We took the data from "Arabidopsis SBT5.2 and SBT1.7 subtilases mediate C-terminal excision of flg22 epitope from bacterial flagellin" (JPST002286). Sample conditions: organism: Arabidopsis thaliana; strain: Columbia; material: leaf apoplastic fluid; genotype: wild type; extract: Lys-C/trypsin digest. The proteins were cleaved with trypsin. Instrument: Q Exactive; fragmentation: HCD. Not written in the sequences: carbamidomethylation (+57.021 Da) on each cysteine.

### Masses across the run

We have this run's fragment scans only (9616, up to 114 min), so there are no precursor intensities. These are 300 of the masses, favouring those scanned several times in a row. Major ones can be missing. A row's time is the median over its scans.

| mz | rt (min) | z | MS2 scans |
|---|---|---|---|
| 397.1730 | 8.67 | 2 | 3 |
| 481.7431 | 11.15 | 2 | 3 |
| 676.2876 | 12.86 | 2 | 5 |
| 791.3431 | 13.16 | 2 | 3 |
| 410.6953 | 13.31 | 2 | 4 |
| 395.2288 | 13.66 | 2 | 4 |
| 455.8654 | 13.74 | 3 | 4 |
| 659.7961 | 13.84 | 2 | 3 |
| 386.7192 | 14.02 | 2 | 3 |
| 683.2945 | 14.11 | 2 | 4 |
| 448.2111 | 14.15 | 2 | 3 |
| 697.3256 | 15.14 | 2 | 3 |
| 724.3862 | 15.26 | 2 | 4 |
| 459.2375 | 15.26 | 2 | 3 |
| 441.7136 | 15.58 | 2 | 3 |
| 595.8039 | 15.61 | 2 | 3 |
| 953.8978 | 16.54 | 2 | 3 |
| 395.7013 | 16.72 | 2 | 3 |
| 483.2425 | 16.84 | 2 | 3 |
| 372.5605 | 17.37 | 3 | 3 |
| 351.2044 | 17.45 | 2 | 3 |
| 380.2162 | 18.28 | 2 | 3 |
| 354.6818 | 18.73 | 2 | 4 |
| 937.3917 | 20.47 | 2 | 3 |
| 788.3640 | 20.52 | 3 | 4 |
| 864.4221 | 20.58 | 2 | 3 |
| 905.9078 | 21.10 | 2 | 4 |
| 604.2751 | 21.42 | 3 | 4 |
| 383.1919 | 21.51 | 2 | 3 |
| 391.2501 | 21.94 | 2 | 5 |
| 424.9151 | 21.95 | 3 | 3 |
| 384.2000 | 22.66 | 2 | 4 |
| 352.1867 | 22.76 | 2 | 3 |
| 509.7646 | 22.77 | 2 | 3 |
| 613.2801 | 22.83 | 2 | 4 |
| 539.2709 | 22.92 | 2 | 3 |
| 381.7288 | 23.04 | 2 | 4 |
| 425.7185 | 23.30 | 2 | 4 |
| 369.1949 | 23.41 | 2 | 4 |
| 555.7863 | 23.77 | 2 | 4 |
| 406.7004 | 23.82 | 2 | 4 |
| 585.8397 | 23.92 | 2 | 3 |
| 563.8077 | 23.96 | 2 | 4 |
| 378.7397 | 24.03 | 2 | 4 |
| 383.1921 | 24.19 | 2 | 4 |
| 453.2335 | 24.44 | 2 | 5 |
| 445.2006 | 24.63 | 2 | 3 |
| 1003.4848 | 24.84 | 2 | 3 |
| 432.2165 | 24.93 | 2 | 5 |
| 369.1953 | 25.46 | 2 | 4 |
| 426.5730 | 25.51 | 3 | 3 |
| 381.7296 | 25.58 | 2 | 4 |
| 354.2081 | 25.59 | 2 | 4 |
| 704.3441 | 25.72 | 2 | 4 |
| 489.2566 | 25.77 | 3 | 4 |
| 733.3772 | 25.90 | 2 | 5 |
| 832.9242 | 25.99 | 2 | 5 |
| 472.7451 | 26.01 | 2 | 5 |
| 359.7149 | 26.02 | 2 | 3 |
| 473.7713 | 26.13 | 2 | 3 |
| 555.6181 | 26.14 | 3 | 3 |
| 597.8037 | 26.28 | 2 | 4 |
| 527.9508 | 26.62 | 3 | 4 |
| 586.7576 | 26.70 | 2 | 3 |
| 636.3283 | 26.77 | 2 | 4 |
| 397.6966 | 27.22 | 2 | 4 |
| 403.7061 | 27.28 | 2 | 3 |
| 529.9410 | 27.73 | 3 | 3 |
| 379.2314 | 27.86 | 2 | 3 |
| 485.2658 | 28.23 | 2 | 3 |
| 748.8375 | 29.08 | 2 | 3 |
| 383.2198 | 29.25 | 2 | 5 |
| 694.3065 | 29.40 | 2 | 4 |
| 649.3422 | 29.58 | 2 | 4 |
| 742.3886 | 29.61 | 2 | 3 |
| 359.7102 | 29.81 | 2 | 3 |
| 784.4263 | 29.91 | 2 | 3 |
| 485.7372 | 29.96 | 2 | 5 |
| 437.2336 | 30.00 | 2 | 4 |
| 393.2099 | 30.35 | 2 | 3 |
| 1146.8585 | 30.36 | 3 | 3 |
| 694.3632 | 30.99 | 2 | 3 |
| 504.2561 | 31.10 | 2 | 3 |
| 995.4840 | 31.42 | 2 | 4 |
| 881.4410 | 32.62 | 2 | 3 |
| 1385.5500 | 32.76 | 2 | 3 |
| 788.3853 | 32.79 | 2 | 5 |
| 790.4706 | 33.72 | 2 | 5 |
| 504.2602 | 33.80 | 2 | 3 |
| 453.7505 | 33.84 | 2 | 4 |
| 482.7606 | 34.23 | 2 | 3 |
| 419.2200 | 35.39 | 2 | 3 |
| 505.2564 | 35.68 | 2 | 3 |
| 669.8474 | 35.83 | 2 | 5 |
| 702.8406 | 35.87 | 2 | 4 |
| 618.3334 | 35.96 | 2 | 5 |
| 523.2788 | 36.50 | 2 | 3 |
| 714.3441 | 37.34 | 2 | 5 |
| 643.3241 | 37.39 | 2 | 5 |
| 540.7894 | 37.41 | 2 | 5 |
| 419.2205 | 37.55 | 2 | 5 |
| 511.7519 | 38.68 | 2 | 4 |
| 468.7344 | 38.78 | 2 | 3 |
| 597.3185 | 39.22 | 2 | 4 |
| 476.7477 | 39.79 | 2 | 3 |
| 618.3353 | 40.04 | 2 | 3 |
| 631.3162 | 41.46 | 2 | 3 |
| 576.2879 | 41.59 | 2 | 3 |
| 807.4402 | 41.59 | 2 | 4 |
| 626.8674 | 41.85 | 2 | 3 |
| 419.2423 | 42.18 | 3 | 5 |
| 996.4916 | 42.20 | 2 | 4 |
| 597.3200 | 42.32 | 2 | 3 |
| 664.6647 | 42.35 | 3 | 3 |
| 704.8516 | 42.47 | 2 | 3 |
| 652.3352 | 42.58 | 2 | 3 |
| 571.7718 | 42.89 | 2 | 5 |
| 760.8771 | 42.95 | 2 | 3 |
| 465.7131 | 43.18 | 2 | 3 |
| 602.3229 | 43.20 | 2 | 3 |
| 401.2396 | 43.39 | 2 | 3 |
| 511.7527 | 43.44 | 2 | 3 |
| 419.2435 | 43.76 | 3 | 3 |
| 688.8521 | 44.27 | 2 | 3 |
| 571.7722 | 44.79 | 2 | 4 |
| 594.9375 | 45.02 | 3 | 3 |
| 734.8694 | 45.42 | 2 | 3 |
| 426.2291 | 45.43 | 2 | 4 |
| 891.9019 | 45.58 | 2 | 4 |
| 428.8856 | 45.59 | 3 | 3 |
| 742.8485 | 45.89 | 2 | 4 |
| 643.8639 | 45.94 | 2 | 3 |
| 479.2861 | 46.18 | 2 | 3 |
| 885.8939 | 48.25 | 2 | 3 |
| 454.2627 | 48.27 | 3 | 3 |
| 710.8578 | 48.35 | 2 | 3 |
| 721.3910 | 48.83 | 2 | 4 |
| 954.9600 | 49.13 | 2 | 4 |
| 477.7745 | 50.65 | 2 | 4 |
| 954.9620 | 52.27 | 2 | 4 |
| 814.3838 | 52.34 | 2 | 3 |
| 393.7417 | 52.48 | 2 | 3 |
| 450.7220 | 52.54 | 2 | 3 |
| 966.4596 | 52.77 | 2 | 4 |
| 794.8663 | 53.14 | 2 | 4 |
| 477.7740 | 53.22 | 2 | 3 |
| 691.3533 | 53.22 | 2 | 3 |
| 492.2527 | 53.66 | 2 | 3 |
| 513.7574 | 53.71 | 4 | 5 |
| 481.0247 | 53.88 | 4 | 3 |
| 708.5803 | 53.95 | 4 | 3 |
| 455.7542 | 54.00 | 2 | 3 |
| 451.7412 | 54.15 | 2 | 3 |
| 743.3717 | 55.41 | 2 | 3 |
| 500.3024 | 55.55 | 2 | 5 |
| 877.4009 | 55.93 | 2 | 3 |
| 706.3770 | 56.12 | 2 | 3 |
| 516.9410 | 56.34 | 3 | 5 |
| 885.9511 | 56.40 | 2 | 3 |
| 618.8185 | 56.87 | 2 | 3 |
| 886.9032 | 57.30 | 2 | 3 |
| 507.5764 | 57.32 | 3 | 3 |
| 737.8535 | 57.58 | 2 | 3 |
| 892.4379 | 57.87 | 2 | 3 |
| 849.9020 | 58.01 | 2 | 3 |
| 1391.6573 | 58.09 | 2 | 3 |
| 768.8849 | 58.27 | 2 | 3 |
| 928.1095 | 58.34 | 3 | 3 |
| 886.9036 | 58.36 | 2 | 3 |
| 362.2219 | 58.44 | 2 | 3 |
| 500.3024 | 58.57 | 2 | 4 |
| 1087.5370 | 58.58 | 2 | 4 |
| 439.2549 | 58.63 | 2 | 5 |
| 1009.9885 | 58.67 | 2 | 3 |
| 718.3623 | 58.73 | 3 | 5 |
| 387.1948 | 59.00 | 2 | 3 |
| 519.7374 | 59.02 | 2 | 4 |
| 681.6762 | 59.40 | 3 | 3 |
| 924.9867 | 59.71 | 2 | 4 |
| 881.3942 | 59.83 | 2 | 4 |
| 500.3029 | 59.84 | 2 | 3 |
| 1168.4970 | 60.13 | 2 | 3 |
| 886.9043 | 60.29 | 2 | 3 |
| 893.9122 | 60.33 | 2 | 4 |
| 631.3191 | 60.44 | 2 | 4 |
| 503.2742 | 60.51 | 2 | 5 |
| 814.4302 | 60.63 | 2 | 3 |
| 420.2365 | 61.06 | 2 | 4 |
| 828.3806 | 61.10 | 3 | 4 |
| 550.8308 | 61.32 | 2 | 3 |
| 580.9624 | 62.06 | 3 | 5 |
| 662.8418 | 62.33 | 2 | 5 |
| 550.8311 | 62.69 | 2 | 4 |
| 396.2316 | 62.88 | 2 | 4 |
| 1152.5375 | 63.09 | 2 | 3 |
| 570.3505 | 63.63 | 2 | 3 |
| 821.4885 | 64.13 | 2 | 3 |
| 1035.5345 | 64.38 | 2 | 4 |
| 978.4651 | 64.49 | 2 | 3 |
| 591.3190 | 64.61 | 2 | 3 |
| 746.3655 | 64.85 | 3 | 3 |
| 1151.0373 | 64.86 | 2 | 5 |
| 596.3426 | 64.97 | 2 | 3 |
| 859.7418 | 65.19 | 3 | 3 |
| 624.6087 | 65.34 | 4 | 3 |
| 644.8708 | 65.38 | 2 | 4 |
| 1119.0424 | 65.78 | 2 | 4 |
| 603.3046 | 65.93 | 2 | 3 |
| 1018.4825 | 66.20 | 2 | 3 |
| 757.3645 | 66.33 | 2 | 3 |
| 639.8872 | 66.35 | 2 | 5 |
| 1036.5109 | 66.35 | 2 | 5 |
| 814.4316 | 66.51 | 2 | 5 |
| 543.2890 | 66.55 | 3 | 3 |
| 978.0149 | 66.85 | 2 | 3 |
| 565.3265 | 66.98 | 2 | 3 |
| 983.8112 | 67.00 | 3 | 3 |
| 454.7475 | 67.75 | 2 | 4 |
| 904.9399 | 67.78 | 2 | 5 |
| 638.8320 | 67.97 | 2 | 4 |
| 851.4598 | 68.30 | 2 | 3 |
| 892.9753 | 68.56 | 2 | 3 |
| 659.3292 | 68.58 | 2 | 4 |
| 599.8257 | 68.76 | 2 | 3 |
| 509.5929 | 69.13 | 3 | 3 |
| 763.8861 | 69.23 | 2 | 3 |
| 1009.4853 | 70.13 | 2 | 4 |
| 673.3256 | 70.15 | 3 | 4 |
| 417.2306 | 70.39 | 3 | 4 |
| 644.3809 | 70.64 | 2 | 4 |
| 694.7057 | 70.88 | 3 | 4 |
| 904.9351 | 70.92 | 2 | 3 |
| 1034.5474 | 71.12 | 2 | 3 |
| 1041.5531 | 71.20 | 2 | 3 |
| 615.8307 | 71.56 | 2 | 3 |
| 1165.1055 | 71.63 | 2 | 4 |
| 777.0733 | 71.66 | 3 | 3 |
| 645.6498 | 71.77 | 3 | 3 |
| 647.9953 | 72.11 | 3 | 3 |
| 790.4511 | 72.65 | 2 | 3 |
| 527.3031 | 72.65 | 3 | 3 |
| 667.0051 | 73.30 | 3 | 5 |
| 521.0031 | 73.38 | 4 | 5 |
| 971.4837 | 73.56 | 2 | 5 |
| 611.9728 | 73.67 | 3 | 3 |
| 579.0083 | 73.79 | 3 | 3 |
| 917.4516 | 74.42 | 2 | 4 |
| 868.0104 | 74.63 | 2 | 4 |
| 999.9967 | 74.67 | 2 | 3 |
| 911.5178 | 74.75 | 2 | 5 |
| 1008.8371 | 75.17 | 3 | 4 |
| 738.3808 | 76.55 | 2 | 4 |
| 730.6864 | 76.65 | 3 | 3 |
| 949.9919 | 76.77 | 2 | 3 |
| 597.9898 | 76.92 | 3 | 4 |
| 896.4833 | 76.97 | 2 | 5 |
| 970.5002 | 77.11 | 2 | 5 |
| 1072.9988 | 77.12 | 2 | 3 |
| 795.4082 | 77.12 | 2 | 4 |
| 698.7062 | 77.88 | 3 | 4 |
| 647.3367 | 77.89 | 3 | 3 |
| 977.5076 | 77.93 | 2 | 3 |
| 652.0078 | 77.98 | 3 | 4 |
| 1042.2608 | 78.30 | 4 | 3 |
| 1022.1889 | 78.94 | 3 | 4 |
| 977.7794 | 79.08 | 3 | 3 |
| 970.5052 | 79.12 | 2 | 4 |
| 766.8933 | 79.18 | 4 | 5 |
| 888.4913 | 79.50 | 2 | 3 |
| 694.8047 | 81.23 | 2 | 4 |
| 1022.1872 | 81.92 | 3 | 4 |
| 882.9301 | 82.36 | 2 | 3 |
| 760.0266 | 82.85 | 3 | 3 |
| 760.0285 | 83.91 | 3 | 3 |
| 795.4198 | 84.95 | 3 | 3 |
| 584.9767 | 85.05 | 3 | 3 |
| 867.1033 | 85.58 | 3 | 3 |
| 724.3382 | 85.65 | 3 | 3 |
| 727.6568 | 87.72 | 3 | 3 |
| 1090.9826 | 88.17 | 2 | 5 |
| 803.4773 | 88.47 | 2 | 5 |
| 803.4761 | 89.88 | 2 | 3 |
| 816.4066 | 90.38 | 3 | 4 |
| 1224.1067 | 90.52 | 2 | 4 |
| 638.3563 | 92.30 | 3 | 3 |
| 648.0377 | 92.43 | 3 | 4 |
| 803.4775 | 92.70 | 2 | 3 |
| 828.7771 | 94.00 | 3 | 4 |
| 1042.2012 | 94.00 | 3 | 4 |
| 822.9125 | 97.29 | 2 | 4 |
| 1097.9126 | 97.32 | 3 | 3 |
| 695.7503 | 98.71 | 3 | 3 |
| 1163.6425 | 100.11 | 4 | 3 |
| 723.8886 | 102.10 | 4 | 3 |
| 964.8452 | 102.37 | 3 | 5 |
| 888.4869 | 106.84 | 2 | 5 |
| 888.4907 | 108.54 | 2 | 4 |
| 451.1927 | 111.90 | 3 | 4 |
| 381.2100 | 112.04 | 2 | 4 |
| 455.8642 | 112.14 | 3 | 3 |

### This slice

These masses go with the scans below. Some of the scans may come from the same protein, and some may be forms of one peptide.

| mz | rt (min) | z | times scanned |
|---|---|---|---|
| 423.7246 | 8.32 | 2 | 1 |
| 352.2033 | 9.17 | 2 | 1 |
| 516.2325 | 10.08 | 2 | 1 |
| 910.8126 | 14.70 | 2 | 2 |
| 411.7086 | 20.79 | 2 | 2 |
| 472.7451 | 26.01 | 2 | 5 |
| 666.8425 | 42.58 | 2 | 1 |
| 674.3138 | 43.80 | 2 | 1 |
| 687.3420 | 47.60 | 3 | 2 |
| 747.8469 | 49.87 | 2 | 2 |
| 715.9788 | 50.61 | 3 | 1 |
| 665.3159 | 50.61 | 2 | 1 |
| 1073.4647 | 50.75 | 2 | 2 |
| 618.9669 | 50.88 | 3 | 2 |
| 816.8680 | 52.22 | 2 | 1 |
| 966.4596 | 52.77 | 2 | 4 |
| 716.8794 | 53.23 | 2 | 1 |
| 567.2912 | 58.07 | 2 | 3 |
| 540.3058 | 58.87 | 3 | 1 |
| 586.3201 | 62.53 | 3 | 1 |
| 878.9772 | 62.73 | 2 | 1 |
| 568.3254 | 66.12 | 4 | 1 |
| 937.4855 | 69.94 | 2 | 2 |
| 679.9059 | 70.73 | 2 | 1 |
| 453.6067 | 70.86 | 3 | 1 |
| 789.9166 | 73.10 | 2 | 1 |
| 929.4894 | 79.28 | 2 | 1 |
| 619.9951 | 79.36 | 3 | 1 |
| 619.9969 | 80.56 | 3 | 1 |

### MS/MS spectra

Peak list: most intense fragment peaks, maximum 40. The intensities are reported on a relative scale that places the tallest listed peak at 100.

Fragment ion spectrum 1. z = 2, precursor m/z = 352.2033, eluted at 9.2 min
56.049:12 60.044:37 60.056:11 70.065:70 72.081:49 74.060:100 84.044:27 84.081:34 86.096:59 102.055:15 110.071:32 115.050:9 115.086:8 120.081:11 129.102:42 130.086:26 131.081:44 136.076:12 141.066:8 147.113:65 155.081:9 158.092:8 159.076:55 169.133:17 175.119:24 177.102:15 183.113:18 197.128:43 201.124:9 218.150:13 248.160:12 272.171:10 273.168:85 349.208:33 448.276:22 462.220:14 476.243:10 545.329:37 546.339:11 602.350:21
ID: TGPVTTK - 99%
From: hypothetical protein (At1g21670, A0A178WNC1, Arabidopsis thaliana)
Explained peaks:
70.065: Imm-P
72.081: Imm-V
74.060: a1
84.081: Imm-K-NH3
129.102: y1-H2O
130.086: y1-NH3
131.081: a2
141.066: b2-H2O
147.113: y1
155.081: internal-GP
159.076: b2
169.133: internal-PV-CO
183.113: internal-VT-H2O
197.128: internal-PV
201.124: internal-VT
248.160: y2
273.168: y5(2+)
349.208: y3
448.276: y4
545.329: y5
602.350: y6

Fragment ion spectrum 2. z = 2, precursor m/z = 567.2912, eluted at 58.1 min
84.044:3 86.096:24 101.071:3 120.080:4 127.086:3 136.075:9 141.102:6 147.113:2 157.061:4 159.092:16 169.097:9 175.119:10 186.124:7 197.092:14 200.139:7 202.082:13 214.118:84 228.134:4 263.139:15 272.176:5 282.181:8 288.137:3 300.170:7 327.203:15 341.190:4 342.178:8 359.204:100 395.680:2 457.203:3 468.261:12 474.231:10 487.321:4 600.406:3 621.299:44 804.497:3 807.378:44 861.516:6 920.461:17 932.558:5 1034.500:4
ID: VNLWFDPSR - 99%
From: Probable xyloglucan endotransglucosylase/hydrolase protein 7 (XTH7, Q8LER3, Arabidopsis thaliana)
Explained peaks:
86.096: Imm-L/I
120.080: Imm-F
159.092: Imm-W
175.119: y1
186.124: a2
197.092: b2-NH3
200.139: internal-NL-CO
214.118: b2
228.134: internal-NL
272.176: internal-LW-CO
300.170: internal-LW
327.203: b3
341.190: y3-H2O
342.178: y3-NH3
359.204: y3
395.680: y6-NH3(2+)
457.203: y4-NH3
474.231: y4
621.299: y5
807.378: y6
920.461: y7
1034.500: y8

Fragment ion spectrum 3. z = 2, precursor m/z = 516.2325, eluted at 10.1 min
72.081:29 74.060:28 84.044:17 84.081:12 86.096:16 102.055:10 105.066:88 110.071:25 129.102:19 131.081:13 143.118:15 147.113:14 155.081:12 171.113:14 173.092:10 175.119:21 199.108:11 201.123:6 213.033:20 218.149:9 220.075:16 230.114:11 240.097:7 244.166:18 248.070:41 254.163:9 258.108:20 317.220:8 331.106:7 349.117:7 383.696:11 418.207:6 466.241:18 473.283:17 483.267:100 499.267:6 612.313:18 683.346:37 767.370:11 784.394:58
ID: SCTAEPRPN - 99%
From: hypothetical protein (AT9943_LOCUS11069, A0A7G2EQ97, Arabidopsis thaliana)
Explained peaks:
74.060: Imm-T
84.044: Imm-E-H2O
102.055: Imm-E
155.081: internal-TA-H2O
173.092: internal-TA
220.075: a2
230.114: y2
248.070: b2
254.163: internal-PR
331.106: b3-H2O
349.117: b3
383.696: y7-H2O(2+)
466.241: y4-NH3
483.267: y4
612.313: y5
683.346: y6
767.370: y7-NH3
784.394: y7

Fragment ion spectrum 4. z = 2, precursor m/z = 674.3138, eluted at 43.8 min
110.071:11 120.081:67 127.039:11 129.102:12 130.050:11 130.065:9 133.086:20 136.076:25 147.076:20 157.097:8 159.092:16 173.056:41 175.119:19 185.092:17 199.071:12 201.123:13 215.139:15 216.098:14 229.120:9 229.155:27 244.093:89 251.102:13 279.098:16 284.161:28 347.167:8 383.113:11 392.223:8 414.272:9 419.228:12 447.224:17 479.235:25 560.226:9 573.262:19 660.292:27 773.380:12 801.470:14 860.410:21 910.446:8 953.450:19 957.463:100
ID: DGAFPSISPEGDR - 99%
From: hypothetical protein (At1g21670, A0A178WNC1, Arabidopsis thaliana)
Explained peaks:
120.081: Imm-F
157.097: internal-PS-CO
173.056: b2
175.119: y1
185.092: internal-PS
201.123: internal-SI
216.098: a3
244.093: b3
347.167: y3
479.235: y9(2+)
573.262: y5
660.292: y6
773.380: y7
860.410: y8
957.463: y9

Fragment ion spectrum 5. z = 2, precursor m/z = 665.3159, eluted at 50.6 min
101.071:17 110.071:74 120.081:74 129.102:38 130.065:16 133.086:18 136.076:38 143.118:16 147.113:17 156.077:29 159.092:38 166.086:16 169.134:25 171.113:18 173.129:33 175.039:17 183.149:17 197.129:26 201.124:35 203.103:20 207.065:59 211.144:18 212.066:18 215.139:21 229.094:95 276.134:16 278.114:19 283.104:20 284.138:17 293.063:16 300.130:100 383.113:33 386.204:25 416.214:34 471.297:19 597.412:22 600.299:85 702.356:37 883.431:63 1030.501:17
ID: NNAFPWPSPDGK - 99%
From: hypothetical protein (At1g21670, A0A178WNC1, Arabidopsis thaliana)
Explained peaks:
120.081: Imm-F
129.102: y1-H2O
147.113: y1
159.092: Imm-W
212.066: b2-NH3
229.094: b2
283.104: b3-NH3
284.138: internal-PW
300.130: b3
416.214: y4
600.299: y6
883.431: y8
1030.501: y9

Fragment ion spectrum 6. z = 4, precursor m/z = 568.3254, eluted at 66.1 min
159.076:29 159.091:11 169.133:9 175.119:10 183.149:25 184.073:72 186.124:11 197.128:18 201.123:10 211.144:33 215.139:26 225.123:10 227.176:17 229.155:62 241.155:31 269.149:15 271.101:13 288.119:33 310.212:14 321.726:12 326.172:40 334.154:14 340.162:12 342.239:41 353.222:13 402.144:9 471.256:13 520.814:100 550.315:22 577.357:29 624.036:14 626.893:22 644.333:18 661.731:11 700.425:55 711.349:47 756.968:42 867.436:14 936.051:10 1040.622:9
ID: TGEIGDGKIFVLPVSDVIRVR - 99%
From: Nitrogen regulatory protein P-II homolog (GLB1, Q9ZST4, Arabidopsis thaliana)
Explained peaks:
159.076: b2
175.119: y1
288.119: b3
310.212: internal-VLP
321.726: y5(2+)
520.814: y9(2+)
577.357: y10(2+)
624.036: y17(3+)
626.893: y11(2+)
661.731: y18(3+)
700.425: y12(2+)
756.968: y13(2+)
1040.622: y9

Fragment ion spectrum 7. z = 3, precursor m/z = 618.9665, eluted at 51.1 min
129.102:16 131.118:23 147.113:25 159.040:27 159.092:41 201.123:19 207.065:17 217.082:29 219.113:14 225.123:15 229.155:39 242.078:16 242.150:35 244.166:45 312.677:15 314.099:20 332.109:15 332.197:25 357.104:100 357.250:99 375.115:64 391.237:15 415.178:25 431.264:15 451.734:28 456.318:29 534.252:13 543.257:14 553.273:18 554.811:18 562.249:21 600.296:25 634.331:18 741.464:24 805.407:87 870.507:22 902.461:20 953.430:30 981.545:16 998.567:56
ID: LTHNSVEDGPPMWFPK - 90%
From: hypothetical protein (At1g21670, A0A178WNC1, Arabidopsis thaliana)
Explained peaks:
129.102: y1-H2O
147.113: y1
159.092: Imm-W
244.166: y2
391.237: y3
415.178: internal-PMW
451.734: y7(2+)
553.273: b5
562.249: internal-PMWF
634.331: b6-H2O
805.407: y6
902.461: y7
953.430: b9

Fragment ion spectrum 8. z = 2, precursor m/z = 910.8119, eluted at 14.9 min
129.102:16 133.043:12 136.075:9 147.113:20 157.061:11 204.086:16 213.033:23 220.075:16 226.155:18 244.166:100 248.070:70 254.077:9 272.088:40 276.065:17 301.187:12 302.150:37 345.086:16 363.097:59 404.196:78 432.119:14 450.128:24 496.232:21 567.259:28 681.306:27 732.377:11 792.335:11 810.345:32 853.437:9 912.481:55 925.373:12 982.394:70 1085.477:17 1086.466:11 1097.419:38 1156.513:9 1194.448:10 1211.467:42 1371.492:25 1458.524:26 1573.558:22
ID: SCDSCNDGDENYCPK - 99%
From: Cinnamyl alcohol dehydrogenase 7 (CAD7, Q02971, Arabidopsis thaliana)
Explained peaks:
129.102: y1-H2O
133.043: Imm-C(cam)
136.075: Imm-Y
147.113: y1
220.075: a2
226.155: y2-H2O
244.166: y2
248.070: b2
276.065: internal-CD
345.086: b3-H2O
363.097: b3
404.196: y3
432.119: b4-H2O
450.128: b4
567.259: y4
681.306: y5
792.335: y6-H2O
810.345: y6
925.373: y7
982.394: y8
1097.419: y9
1194.448: y10-NH3
1211.467: y10
1371.492: y11
1458.524: y12
1573.558: y13

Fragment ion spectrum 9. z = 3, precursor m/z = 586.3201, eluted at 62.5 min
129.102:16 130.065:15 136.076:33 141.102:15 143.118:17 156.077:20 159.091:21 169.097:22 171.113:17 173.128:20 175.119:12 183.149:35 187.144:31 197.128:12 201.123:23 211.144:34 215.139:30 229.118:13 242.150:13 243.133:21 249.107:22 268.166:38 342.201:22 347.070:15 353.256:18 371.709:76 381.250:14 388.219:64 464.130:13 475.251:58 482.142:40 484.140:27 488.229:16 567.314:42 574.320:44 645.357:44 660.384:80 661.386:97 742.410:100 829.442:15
ID: LTPLGIADFSPAVSPSGK - 90%
From: hypothetical protein (At1g21670, A0A178WNC1, Arabidopsis thaliana)
Explained peaks:
129.102: y1-H2O
187.144: a2
197.128: b2-H2O
215.139: b2
242.150: internal-GIA
268.166: internal-PLG
371.709: y8(2+)
381.250: internal-PLGI
388.219: y4
475.251: y5
567.314: internal-PLGIAD
574.320: y6
645.357: y7
742.410: y8
829.442: y9

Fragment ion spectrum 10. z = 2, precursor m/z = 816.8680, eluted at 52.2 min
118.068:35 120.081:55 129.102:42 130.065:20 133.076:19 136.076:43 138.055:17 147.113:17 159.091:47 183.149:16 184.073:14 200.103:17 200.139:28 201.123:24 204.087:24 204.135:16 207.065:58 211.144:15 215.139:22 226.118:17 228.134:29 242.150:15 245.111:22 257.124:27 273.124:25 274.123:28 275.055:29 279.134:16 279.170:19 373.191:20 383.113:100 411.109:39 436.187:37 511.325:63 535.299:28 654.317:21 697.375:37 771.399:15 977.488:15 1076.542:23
ID: unknown

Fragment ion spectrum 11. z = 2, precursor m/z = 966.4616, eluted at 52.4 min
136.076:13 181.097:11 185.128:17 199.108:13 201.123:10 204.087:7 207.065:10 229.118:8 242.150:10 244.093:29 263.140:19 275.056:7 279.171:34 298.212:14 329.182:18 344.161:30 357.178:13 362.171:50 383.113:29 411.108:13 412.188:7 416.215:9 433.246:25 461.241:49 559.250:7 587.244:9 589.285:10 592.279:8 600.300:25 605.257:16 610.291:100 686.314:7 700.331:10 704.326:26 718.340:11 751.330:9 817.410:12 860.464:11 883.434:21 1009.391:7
Compared with scan 5, this peptide measures about 602.29 Da heavier. The peaks in common include that scan's y4, y6 and y8.
ID: LTTTGENNAFPWPSPDGK - 60%
From: hypothetical protein (At1g21670, A0A178WNC1, Arabidopsis thaliana), if the peptide is right
Explained peaks:
416.215: y4
600.300: y6
883.434: y8

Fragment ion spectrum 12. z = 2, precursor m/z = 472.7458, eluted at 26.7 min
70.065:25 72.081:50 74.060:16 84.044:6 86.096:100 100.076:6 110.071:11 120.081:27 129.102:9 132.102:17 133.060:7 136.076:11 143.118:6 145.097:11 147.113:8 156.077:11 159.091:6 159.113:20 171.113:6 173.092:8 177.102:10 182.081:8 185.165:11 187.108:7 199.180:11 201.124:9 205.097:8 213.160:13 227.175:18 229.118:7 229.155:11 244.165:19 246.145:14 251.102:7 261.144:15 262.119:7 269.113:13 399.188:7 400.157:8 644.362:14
ID: ATGDVAWPK - 90%
From: hypothetical protein (At1g21670, A0A178WNC1, Arabidopsis thaliana)
Explained peaks:
70.065: Imm-P
72.081: Imm-V
74.060: Imm-T
129.102: y1-H2O
145.097: a2
147.113: y1
159.091: Imm-W
173.092: b2
244.165: y2

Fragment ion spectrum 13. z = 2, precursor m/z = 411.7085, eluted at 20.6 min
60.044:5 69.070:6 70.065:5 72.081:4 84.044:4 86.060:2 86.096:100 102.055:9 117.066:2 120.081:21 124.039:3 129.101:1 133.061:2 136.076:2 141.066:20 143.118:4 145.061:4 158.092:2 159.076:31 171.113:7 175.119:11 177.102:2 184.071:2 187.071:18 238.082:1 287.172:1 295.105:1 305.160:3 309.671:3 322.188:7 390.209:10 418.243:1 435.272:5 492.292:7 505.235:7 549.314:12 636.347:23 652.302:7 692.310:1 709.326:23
ID: GESGGLFR - 99%
From: hypothetical protein (At1g21670, A0A178WNC1, Arabidopsis thaliana)
Explained peaks:
60.044: Imm-S
84.044: Imm-E-H2O
86.096: Imm-L/I
102.055: Imm-E
117.066: internal-SG-CO
120.081: Imm-F
143.118: internal-GL-CO
145.061: internal-SG
158.092: y1-NH3
159.076: a2
171.113: internal-GL
175.119: y1
187.071: b2
305.160: y2-NH3
309.671: y6-H2O(2+)
322.188: y2
418.243: y3-NH3
435.272: y3
492.292: y4
549.314: y5
636.347: y6

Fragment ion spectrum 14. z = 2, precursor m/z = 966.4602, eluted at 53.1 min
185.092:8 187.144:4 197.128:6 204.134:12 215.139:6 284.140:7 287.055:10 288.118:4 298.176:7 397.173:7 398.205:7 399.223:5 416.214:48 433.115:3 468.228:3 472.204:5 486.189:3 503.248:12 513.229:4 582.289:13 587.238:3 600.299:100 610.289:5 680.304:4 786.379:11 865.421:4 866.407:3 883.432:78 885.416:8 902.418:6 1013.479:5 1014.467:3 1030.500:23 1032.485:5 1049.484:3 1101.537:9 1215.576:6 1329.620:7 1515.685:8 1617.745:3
Against scan 5, this peptide measures about 602.29 Da heavier. The peaks in common include that scan's y4, y6, y8 and y9. Moved by the same mass: that scan's b3 to 902.418 (b9 here).
ID: LTTTGENNAFPWPSPDGK - 99%
From: hypothetical protein (At1g21670, A0A178WNC1, Arabidopsis thaliana)
Explained peaks:
185.092: internal-PS
187.144: a2
197.128: b2-H2O
204.134: y2
215.139: b2
284.140: internal-PW
288.118: internal-TGE
298.176: b3-H2O
397.173: internal-PSPD
398.205: y4-H2O
399.223: b4-H2O
416.214: y4
468.228: internal-PWPS
503.248: y5
582.289: y6-H2O
600.299: y6
680.304: internal-PWPSPD
786.379: y7
865.421: y8-H2O
866.407: y8-NH3
883.432: y8
902.418: b9
1013.479: y9-NH3
1030.500: y9
1049.484: b10
1101.537: y10
1215.576: y11
1329.620: y12
1515.685: y14

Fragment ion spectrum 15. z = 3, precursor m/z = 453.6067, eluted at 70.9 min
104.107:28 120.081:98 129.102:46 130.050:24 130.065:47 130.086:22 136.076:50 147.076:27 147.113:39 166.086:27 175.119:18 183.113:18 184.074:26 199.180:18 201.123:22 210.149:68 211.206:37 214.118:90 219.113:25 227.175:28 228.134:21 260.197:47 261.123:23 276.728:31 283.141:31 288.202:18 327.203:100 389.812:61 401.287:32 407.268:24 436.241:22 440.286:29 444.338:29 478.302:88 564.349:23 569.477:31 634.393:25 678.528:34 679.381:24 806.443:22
ID: VNLIIGDGVAFLK - 99%
From: Spermidine synthase 2 (SPDSYN2, O48661, Arabidopsis thaliana)
Explained peaks:
120.081: Imm-F
129.102: y1-H2O
130.086: y1-NH3
147.113: y1
199.180: internal-LI-CO
214.118: b2
219.113: internal-AF
227.175: internal-LI
228.134: internal-NL
260.197: y2
327.203: b3
407.268: y3
440.286: b4
478.302: y4
564.349: y11-H2O(2+)
634.393: y6
806.443: y8

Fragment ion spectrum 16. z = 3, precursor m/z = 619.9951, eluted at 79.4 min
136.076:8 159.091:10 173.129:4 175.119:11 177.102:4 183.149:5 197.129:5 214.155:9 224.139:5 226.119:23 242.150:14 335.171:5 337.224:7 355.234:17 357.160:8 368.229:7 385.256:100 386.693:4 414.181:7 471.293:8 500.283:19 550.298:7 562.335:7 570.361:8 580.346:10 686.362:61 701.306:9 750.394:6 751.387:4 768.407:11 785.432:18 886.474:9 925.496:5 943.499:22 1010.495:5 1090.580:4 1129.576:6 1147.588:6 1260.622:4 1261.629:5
ID: QLLPQMGFGTVWDPIR - 99%
From: hypothetical protein (At1g21670, A0A178WNC1, Arabidopsis thaliana)
Explained peaks:
159.091: Imm-W
175.119: y1
214.155: a2
224.139: b2-H2O
226.119: internal-PQ
242.150: b2
335.171: y5-NH3(2+)
337.224: b3-H2O
355.234: b3
357.160: internal-PQM
368.229: y3-NH3
385.256: y3
414.181: internal-PQMG
500.283: y4
562.335: b5-H2O
580.346: b5
686.362: y5
750.394: b7-H2O
751.387: b7-NH3
768.407: b7
785.432: y6
886.474: y7
925.496: y8-H2O
943.499: y8
1129.576: y10-H2O
1147.588: y10
1260.622: y11-H2O
1261.629: y11-H2O 13C

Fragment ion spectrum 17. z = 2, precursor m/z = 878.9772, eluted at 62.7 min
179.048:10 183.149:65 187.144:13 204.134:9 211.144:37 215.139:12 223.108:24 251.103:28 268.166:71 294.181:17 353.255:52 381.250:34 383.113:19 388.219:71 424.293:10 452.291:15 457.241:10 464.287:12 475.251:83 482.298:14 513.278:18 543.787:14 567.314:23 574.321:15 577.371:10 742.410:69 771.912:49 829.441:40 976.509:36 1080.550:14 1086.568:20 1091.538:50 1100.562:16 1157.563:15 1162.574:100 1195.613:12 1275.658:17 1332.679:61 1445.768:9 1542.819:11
Same neutral mass as scan 9, at another charge and at about the same time. Shared peaks include scan 9's b2, y4, y5, y6, y8 and y9.
ID: LTPLGIADFSPAVSPSGK - 99%
From: hypothetical protein (At1g21670, A0A178WNC1, Arabidopsis thaliana)
Explained peaks:
183.149: internal-PL-CO
187.144: a2
204.134: y2
211.144: internal-PL
215.139: b2
268.166: internal-PLG
294.181: b3-H2O
381.250: internal-PLGI
388.219: y4
457.241: y5-H2O
464.287: b5-H2O
475.251: y5
482.298: b5
567.314: internal-PLGIAD
574.321: y6
577.371: b6-H2O
742.410: y8
771.912: y16(2+)
829.441: y9
976.509: y10
1091.538: y11
1162.574: y12
1275.658: y13
1332.679: y14
1445.768: y15
1542.819: y16

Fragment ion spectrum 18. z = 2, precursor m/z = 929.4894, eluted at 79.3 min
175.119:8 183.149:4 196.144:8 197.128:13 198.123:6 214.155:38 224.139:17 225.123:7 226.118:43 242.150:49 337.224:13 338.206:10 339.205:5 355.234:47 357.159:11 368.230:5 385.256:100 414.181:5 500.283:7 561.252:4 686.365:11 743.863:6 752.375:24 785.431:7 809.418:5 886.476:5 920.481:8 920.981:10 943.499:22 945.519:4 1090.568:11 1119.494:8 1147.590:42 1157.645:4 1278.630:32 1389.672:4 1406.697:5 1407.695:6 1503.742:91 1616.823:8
Same neutral mass as scan 16, at another charge and at about the same time. Shared peaks include that scan's y1, y3, y4, y5, y6, y7, y8 and y10.
ID: QLLPQMGFGTVWDPIR - 99%
From: hypothetical protein (At1g21670, A0A178WNC1, Arabidopsis thaliana)
Explained peaks:
175.119: y1
198.123: internal-PQ-CO
214.155: a2
224.139: b2-H2O
225.123: b2-NH3
226.118: internal-PQ
242.150: b2
337.224: b3-H2O
338.206: b3-NH3
339.205: internal-LPQ
355.234: b3
357.159: internal-PQM
368.230: y3-NH3
385.256: y3
414.181: internal-PQMG
500.283: y4
561.252: internal-PQMGF
686.365: y5
743.863: y13-NH3(2+)
752.375: y13(2+)
785.431: y6
886.476: y7
920.481: precursor-H2O(2+)
920.981: precursor-NH3(2+)
943.499: y8
1090.568: y9
1147.590: y10
1278.630: y11
1389.672: y12-NH3
1406.697: y12
1407.695: y12 13C
1503.742: y13
1616.823: y14

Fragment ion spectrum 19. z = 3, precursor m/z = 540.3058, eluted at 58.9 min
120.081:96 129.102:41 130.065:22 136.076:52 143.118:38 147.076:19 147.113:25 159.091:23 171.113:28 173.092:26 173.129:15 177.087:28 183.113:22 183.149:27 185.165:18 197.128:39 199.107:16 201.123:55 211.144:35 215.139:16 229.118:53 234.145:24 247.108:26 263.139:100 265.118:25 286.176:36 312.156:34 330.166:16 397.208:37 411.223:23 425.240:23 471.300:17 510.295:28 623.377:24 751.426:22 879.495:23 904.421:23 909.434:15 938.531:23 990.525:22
ID: IDITVPTGAQIIYSK - 98%
From: 20 kDa chaperonin, chloroplastic (CPN20, O65282, Arabidopsis thaliana)
Explained peaks:
129.102: y1-H2O
136.076: Imm-Y
147.113: y1
199.107: y3(2+)
201.123: a2
229.118: b2
234.145: y2
312.156: internal-DIT-H2O
330.166: internal-DIT
397.208: y3
425.240: b4-H2O
510.295: y4
623.377: y5
879.495: y8

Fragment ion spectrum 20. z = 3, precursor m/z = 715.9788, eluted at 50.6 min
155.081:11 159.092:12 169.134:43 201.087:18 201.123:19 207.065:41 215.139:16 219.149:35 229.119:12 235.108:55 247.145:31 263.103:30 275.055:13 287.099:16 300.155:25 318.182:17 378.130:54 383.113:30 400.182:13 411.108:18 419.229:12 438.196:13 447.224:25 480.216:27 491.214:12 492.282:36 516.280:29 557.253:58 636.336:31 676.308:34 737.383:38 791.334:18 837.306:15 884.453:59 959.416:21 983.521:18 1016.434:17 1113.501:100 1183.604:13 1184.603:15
ID: DFDIEGCPVPGPADCPANSK - 99%
From: Probable xyloglucan endotransglucosylase/hydrolase protein 7 (XTH7, Q8LER3, Arabidopsis thaliana)
Explained peaks:
155.081: internal-PG
201.123: internal-DI-CO
229.119: internal-DI
235.108: a2
263.103: b2
300.155: internal-IEG
378.130: b3
419.229: y4
438.196: internal-PGPAD
480.216: y9(2+)
491.214: b4
516.280: y5
557.253: y11(2+)
676.308: y6
791.334: y7
837.306: b7
959.416: y9
1113.501: y11

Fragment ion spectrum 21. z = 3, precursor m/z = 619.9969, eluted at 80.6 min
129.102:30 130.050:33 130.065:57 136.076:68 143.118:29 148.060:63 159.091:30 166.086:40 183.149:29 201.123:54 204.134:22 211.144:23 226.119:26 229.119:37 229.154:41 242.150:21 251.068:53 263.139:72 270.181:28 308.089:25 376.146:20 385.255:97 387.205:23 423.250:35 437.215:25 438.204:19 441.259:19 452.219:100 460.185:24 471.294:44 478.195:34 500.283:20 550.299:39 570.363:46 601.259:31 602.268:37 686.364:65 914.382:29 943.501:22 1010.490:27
The same neutral mass as scan 18, in a different charge state. The peaks in common include scan 18's b2, y3, y4, y5 and y8.
ID: QLLPQMGFGTVWDPIR - 90%
From: hypothetical protein (At1g21670, A0A178WNC1, Arabidopsis thaliana)
Explained peaks:
159.091: Imm-W
242.150: b2
385.255: y3
500.283: y4
686.364: y5
943.501: y8

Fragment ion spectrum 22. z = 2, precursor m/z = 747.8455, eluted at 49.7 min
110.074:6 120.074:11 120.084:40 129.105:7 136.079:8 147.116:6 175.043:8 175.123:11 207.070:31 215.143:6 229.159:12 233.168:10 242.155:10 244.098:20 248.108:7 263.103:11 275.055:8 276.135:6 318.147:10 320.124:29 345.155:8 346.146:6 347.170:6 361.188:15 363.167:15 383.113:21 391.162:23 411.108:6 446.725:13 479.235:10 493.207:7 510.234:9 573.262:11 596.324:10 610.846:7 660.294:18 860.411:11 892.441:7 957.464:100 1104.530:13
Relative to scan 4, this peptide measures about 147.06 Da heavier. Shared peaks include that scan's y3, y5, y6, y8, y9 and y9(2+). Shifted by that mass: scan 4's b2 to 320.124 (b3 here), b3 to 391.162 (b4 here).
ID: FDGAFPSISPEGDR - 99%
From: hypothetical protein (At1g21670, A0A178WNC1, Arabidopsis thaliana)
Explained peaks:
263.103: b2
276.135: internal-GAF
320.124: b3
347.170: y3
363.167: a4
391.162: b4
479.235: y9(2+)
573.262: y5
660.294: y6
860.411: y8
957.464: y9
1104.530: y10

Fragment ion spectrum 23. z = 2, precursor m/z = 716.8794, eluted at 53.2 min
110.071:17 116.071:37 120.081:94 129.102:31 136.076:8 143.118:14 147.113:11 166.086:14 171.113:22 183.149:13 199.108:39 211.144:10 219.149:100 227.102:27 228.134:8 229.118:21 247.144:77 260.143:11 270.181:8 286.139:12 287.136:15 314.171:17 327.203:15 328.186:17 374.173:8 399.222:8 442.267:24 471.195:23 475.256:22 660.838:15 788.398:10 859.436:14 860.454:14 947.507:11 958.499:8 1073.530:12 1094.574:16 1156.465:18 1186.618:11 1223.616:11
ID: FVIDVANTMKPTP - 99%
From: Cinnamyl alcohol dehydrogenase 7 (CAD7, Q02971, Arabidopsis thaliana)
Explained peaks:
116.071: y1
120.081: Imm-F
143.118: internal-VA-CO
171.113: internal-VA
199.108: y2-H2O
219.149: a2
229.118: internal-ID
247.144: b2
260.143: internal-MK
286.139: internal-DVA
287.136: internal-ANT
314.171: y3
327.203: internal-KPT
328.186: internal-VID
399.222: internal-IDVA
442.267: y4
475.256: b4
788.398: y7
859.436: y8
860.454: b8
958.499: y9
1073.530: y10
1186.618: y11

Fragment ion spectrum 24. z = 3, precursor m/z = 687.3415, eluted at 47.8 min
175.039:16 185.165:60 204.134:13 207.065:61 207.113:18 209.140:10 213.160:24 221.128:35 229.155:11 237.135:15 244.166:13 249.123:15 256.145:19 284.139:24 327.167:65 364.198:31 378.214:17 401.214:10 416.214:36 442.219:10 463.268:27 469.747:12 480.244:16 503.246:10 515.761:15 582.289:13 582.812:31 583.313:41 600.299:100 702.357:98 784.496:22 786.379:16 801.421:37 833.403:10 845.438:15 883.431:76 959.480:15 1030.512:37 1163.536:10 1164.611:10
Compared with scan 14, the neutral mass is about 128.10 Da heavier. Shared peaks include that scan's y2, y4, y5, y6, y7 and y8. Shifted by that mass: scan 14's b9 to 1030.512 (b10 here).
ID: KLTTTGENNAFPWPSPDGK - 99%
From: hypothetical protein (At1g21670, A0A178WNC1, Arabidopsis thaliana)
Explained peaks:
204.134: y2
416.214: y4
442.219: y8(2+)
480.244: b9(2+)
503.246: y5
515.761: b10(2+)
582.289: y6-H2O
600.299: y6
786.379: y7
845.438: b8
883.431: y8
959.480: b9
1030.512: b10

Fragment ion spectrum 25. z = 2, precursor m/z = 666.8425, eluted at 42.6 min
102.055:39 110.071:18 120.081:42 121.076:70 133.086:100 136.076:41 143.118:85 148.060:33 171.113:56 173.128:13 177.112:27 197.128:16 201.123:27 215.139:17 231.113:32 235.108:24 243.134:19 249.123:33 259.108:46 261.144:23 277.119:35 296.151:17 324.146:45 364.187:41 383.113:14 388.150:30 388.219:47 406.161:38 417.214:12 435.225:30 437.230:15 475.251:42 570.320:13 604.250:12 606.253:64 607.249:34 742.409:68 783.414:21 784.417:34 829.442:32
Relative to scan 9, this peptide measures about 424.27 Da lighter. Shared peaks include scan 9's y4, y5, y8 and y9.
ID: GIADFSPAVSPSGK - 90%
From: hypothetical protein (At1g21670, A0A178WNC1, Arabidopsis thaliana)
Explained peaks:
120.081: Imm-F
143.118: a2
171.113: b2
388.219: y4
475.251: y5
742.409: y8
829.442: y9

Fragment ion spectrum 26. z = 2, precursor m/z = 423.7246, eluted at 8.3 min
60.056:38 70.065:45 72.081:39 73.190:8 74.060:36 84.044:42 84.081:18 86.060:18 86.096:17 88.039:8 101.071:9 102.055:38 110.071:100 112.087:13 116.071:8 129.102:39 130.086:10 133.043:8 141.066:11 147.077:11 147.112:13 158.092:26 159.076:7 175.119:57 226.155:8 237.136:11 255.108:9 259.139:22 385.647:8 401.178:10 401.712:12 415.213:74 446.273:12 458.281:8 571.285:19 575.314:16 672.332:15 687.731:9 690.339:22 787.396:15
ID: RDEAVTR - 99%
From: Cinnamyl alcohol dehydrogenase 7 (CAD7, Q02971, Arabidopsis thaliana)
Explained peaks:
72.081: Imm-V
74.060: Imm-T
84.044: Imm-E-H2O
88.039: Imm-D
102.055: Imm-E
112.087: Imm-R-NH3
158.092: y1-NH3
175.119: y1
255.108: b2-NH3
259.139: y2-NH3
401.178: b3
415.213: precursor-NH3(2+)
446.273: y4
571.285: b5
575.314: y5
672.332: b6
690.339: y6

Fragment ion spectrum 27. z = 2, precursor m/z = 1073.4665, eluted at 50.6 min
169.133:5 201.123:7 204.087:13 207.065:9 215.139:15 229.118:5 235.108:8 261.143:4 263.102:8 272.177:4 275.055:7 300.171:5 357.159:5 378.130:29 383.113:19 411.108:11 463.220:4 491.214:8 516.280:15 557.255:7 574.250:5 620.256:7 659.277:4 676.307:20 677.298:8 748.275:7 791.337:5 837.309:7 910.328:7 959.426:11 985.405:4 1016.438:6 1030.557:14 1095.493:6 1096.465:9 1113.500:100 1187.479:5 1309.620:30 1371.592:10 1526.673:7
The same neutral mass as scan 20, at another charge and at about the same time. Shared peaks include that scan's b4, b7, y5, y6, y7, y9, y11 and y11(2+).
ID: DFDIEGCPVPGPADCPANSK - 99%
From: Probable xyloglucan endotransglucosylase/hydrolase protein 7 (XTH7, Q8LER3, Arabidopsis thaliana)
Explained peaks:
201.123: internal-DI-CO
229.118: internal-DI
235.108: a2
263.102: b2
357.159: internal-CPV
378.130: b3
463.220: a4
491.214: b4
516.280: y5
557.255: y11(2+)
620.256: b5
676.307: y6
791.337: y7
837.309: b7
959.426: y9
1016.438: y10
1095.493: y11-H2O
1096.465: y11-NH3
1113.500: y11
1309.620: y13
1526.673: y15

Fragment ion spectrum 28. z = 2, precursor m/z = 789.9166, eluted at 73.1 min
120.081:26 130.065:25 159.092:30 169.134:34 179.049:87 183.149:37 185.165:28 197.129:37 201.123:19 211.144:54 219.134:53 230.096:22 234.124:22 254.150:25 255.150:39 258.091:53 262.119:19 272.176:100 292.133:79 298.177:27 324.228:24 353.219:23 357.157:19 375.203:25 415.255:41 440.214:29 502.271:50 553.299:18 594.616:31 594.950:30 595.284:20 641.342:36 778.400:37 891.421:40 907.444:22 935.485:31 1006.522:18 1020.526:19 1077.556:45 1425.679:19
ID: IPDNLPLDGAAPLLC - 99%
From: Cinnamyl alcohol dehydrogenase 7 (CAD7, Q02971, Arabidopsis thaliana)
Explained peaks:
179.049: y1
183.149: a2
211.144: b2
292.133: y2
298.177: a3
324.228: internal-LPL
353.219: internal-AAPL
440.214: b4
502.271: y4
553.299: b5
935.485: b9
1006.522: b10
1077.556: b11

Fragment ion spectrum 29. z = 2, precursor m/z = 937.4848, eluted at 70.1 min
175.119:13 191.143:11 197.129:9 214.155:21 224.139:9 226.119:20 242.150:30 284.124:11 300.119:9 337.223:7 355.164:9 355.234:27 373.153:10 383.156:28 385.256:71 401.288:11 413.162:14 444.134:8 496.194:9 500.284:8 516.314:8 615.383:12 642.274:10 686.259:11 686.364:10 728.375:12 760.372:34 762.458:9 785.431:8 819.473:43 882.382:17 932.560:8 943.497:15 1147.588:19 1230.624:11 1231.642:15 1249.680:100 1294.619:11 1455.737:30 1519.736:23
Compared with scan 21, the neutral mass is about 15.99 Da heavier. Shared peaks include scan 21's b2, y3, y4, y5 and y8.
ID: QLLPQM[Oxidation]GFGTVWDPIR - 99%
From: hypothetical protein (At1g21670, A0A178WNC1, Arabidopsis thaliana)
Explained peaks:
175.119: y1
214.155: a2
224.139: b2-H2O
226.119: internal-PQ
242.150: b2
337.223: b3-H2O
355.234: b3
373.153: internal-PQM[Oxidation]
385.256: y3
500.284: y4
686.364: y5
728.375: y13-CH4SO(2+)
760.372: y13(2+)
785.431: y6
943.497: y8
1147.588: y10
1230.624: y11-CH4SO
1294.619: y11
1455.737: y13-CH4SO
1519.736: y13

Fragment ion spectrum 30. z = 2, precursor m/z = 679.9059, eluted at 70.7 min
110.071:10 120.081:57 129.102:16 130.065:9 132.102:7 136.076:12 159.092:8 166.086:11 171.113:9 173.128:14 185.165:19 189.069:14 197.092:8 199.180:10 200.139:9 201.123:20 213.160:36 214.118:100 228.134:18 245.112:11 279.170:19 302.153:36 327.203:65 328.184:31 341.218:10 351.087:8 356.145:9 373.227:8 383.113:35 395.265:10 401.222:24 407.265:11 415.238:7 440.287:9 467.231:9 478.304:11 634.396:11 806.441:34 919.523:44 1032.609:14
The same neutral mass as scan 15, at another charge and at about the same time. Shared peaks include that scan's b2, b3, b4, y3, y4, y6 and y8.
ID: VNLIIGDGVAFLK - 99%
From: Spermidine synthase 2 (SPDSYN2, O48661, Arabidopsis thaliana)
Explained peaks:
120.081: Imm-F
129.102: y1-H2O
171.113: internal-IG
197.092: b2-NH3
200.139: internal-NL-CO
214.118: b2
228.134: internal-NL
327.203: b3
341.218: internal-NLI
407.265: y3
440.287: b4
478.304: y4
634.396: y6
806.441: y8
919.523: y9
1032.609: y10

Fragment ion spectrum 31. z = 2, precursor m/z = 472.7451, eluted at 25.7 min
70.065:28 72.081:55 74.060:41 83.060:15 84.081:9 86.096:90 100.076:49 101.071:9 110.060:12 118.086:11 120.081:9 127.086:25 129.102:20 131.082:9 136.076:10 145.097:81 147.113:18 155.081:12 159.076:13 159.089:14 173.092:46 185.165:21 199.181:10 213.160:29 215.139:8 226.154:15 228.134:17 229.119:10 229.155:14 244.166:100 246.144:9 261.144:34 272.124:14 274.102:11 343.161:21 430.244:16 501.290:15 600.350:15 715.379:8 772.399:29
The same precursor as scan 12. Recurring here: scan 12's b2, y1 and y2.
ID: ATGDVAWPK - 99%
From: hypothetical protein (At1g21670, A0A178WNC1, Arabidopsis thaliana)
Explained peaks:
70.065: Imm-P
72.081: Imm-V
74.060: Imm-T
84.081: Imm-K-NH3
129.102: y1-H2O
131.082: internal-TG-CO
145.097: a2
147.113: y1
155.081: b2-H2O
159.076: internal-TG
159.089: Imm-W
173.092: b2
226.154: y2-H2O
244.166: y2
272.124: internal-GDV
274.102: internal-TGD
343.161: internal-GDVA
430.244: y3
600.350: y5
715.379: y6
772.399: y7

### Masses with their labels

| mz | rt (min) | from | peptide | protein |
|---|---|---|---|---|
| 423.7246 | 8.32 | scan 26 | RDEAVTR | CAD7 |
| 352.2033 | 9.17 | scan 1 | TGPVTTK | hypothetical protein (A0A178WNC1) |
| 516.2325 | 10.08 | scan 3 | SCTAEPRPN | hypothetical protein (A0A7G2EQ97) |
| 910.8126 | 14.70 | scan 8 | SCDSCNDGDENYCPK | CAD7 |
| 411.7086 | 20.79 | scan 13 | GESGGLFR | hypothetical protein (A0A178WNC1) |
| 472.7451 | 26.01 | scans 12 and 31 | ATGDVAWPK | hypothetical protein (A0A178WNC1) |
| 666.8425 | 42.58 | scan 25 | GIADFSPAVSPSGK | hypothetical protein (A0A178WNC1) |
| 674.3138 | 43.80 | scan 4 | DGAFPSISPEGDR | hypothetical protein (A0A178WNC1) |
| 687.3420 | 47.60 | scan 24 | KLTTTGENNAFPWPSPDGK | hypothetical protein (A0A178WNC1) |
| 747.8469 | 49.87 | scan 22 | FDGAFPSISPEGDR | hypothetical protein (A0A178WNC1) |
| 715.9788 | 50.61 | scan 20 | DFDIEGCPVPGPADCPANSK | XTH7 |
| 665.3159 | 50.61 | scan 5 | NNAFPWPSPDGK | hypothetical protein (A0A178WNC1) |
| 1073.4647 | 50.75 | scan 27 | DFDIEGCPVPGPADCPANSK | XTH7 |
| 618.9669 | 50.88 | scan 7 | LTHNSVEDGPPMWFPK | hypothetical protein (A0A178WNC1) |
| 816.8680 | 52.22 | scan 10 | unknown | - |
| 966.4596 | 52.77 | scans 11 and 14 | LTTTGENNAFPWPSPDGK | hypothetical protein (A0A178WNC1) |
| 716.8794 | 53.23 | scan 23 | FVIDVANTMKPTP | CAD7 |
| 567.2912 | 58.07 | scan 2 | VNLWFDPSR | XTH7 |
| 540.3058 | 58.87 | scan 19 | IDITVPTGAQIIYSK | CPN20 |
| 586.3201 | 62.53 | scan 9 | LTPLGIADFSPAVSPSGK | hypothetical protein (A0A178WNC1) |
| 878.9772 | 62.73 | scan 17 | LTPLGIADFSPAVSPSGK | hypothetical protein (A0A178WNC1) |
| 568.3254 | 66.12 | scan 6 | TGEIGDGKIFVLPVSDVIRVR | GLB1 |
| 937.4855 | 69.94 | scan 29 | QLLPQM[Oxidation]GFGTVWDPIR | hypothetical protein (A0A178WNC1) |
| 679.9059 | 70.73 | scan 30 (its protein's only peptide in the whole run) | VNLIIGDGVAFLK | SPDSYN2 (rests on one peptide) |
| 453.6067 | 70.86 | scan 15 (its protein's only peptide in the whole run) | VNLIIGDGVAFLK | SPDSYN2 (rests on one peptide) |
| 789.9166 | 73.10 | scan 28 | IPDNLPLDGAAPLLC | CAD7 |
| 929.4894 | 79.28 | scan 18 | QLLPQMGFGTVWDPIR | hypothetical protein (A0A178WNC1) |
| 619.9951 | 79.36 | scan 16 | QLLPQMGFGTVWDPIR | hypothetical protein (A0A178WNC1) |
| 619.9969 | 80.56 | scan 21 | QLLPQMGFGTVWDPIR | hypothetical protein (A0A178WNC1) |

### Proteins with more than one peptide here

- Scans 1, 4, 5, 7, 9, 12, 13, 14, 16, 17, 18, 21, 22, 24, 25, 29 and 31: 12 peptides of hypothetical protein (At1g21670, A0A178WNC1, Arabidopsis thaliana). These scans cover residues 190-207, 282-288, 398-411, 432-447, 484-502, 524-531, 640-655 and 658-666 of its 703 residues. Scan 11 may belong here too.
- Scans 2, 20 and 27: 2 peptides of Probable xyloglucan endotransglucosylase/hydrolase protein 7 (XTH7, Q8LER3, Arabidopsis thaliana). These scans cover residues 141-149 and 225-244 of its 293 residues.
- Scans 8, 23, 26 and 28: 4 peptides of Cinnamyl alcohol dehydrogenase 7 (CAD7, Q02971, Arabidopsis thaliana). These scans cover residues 101-115, 148-162, 216-222 and 345-357 of its 357 residues.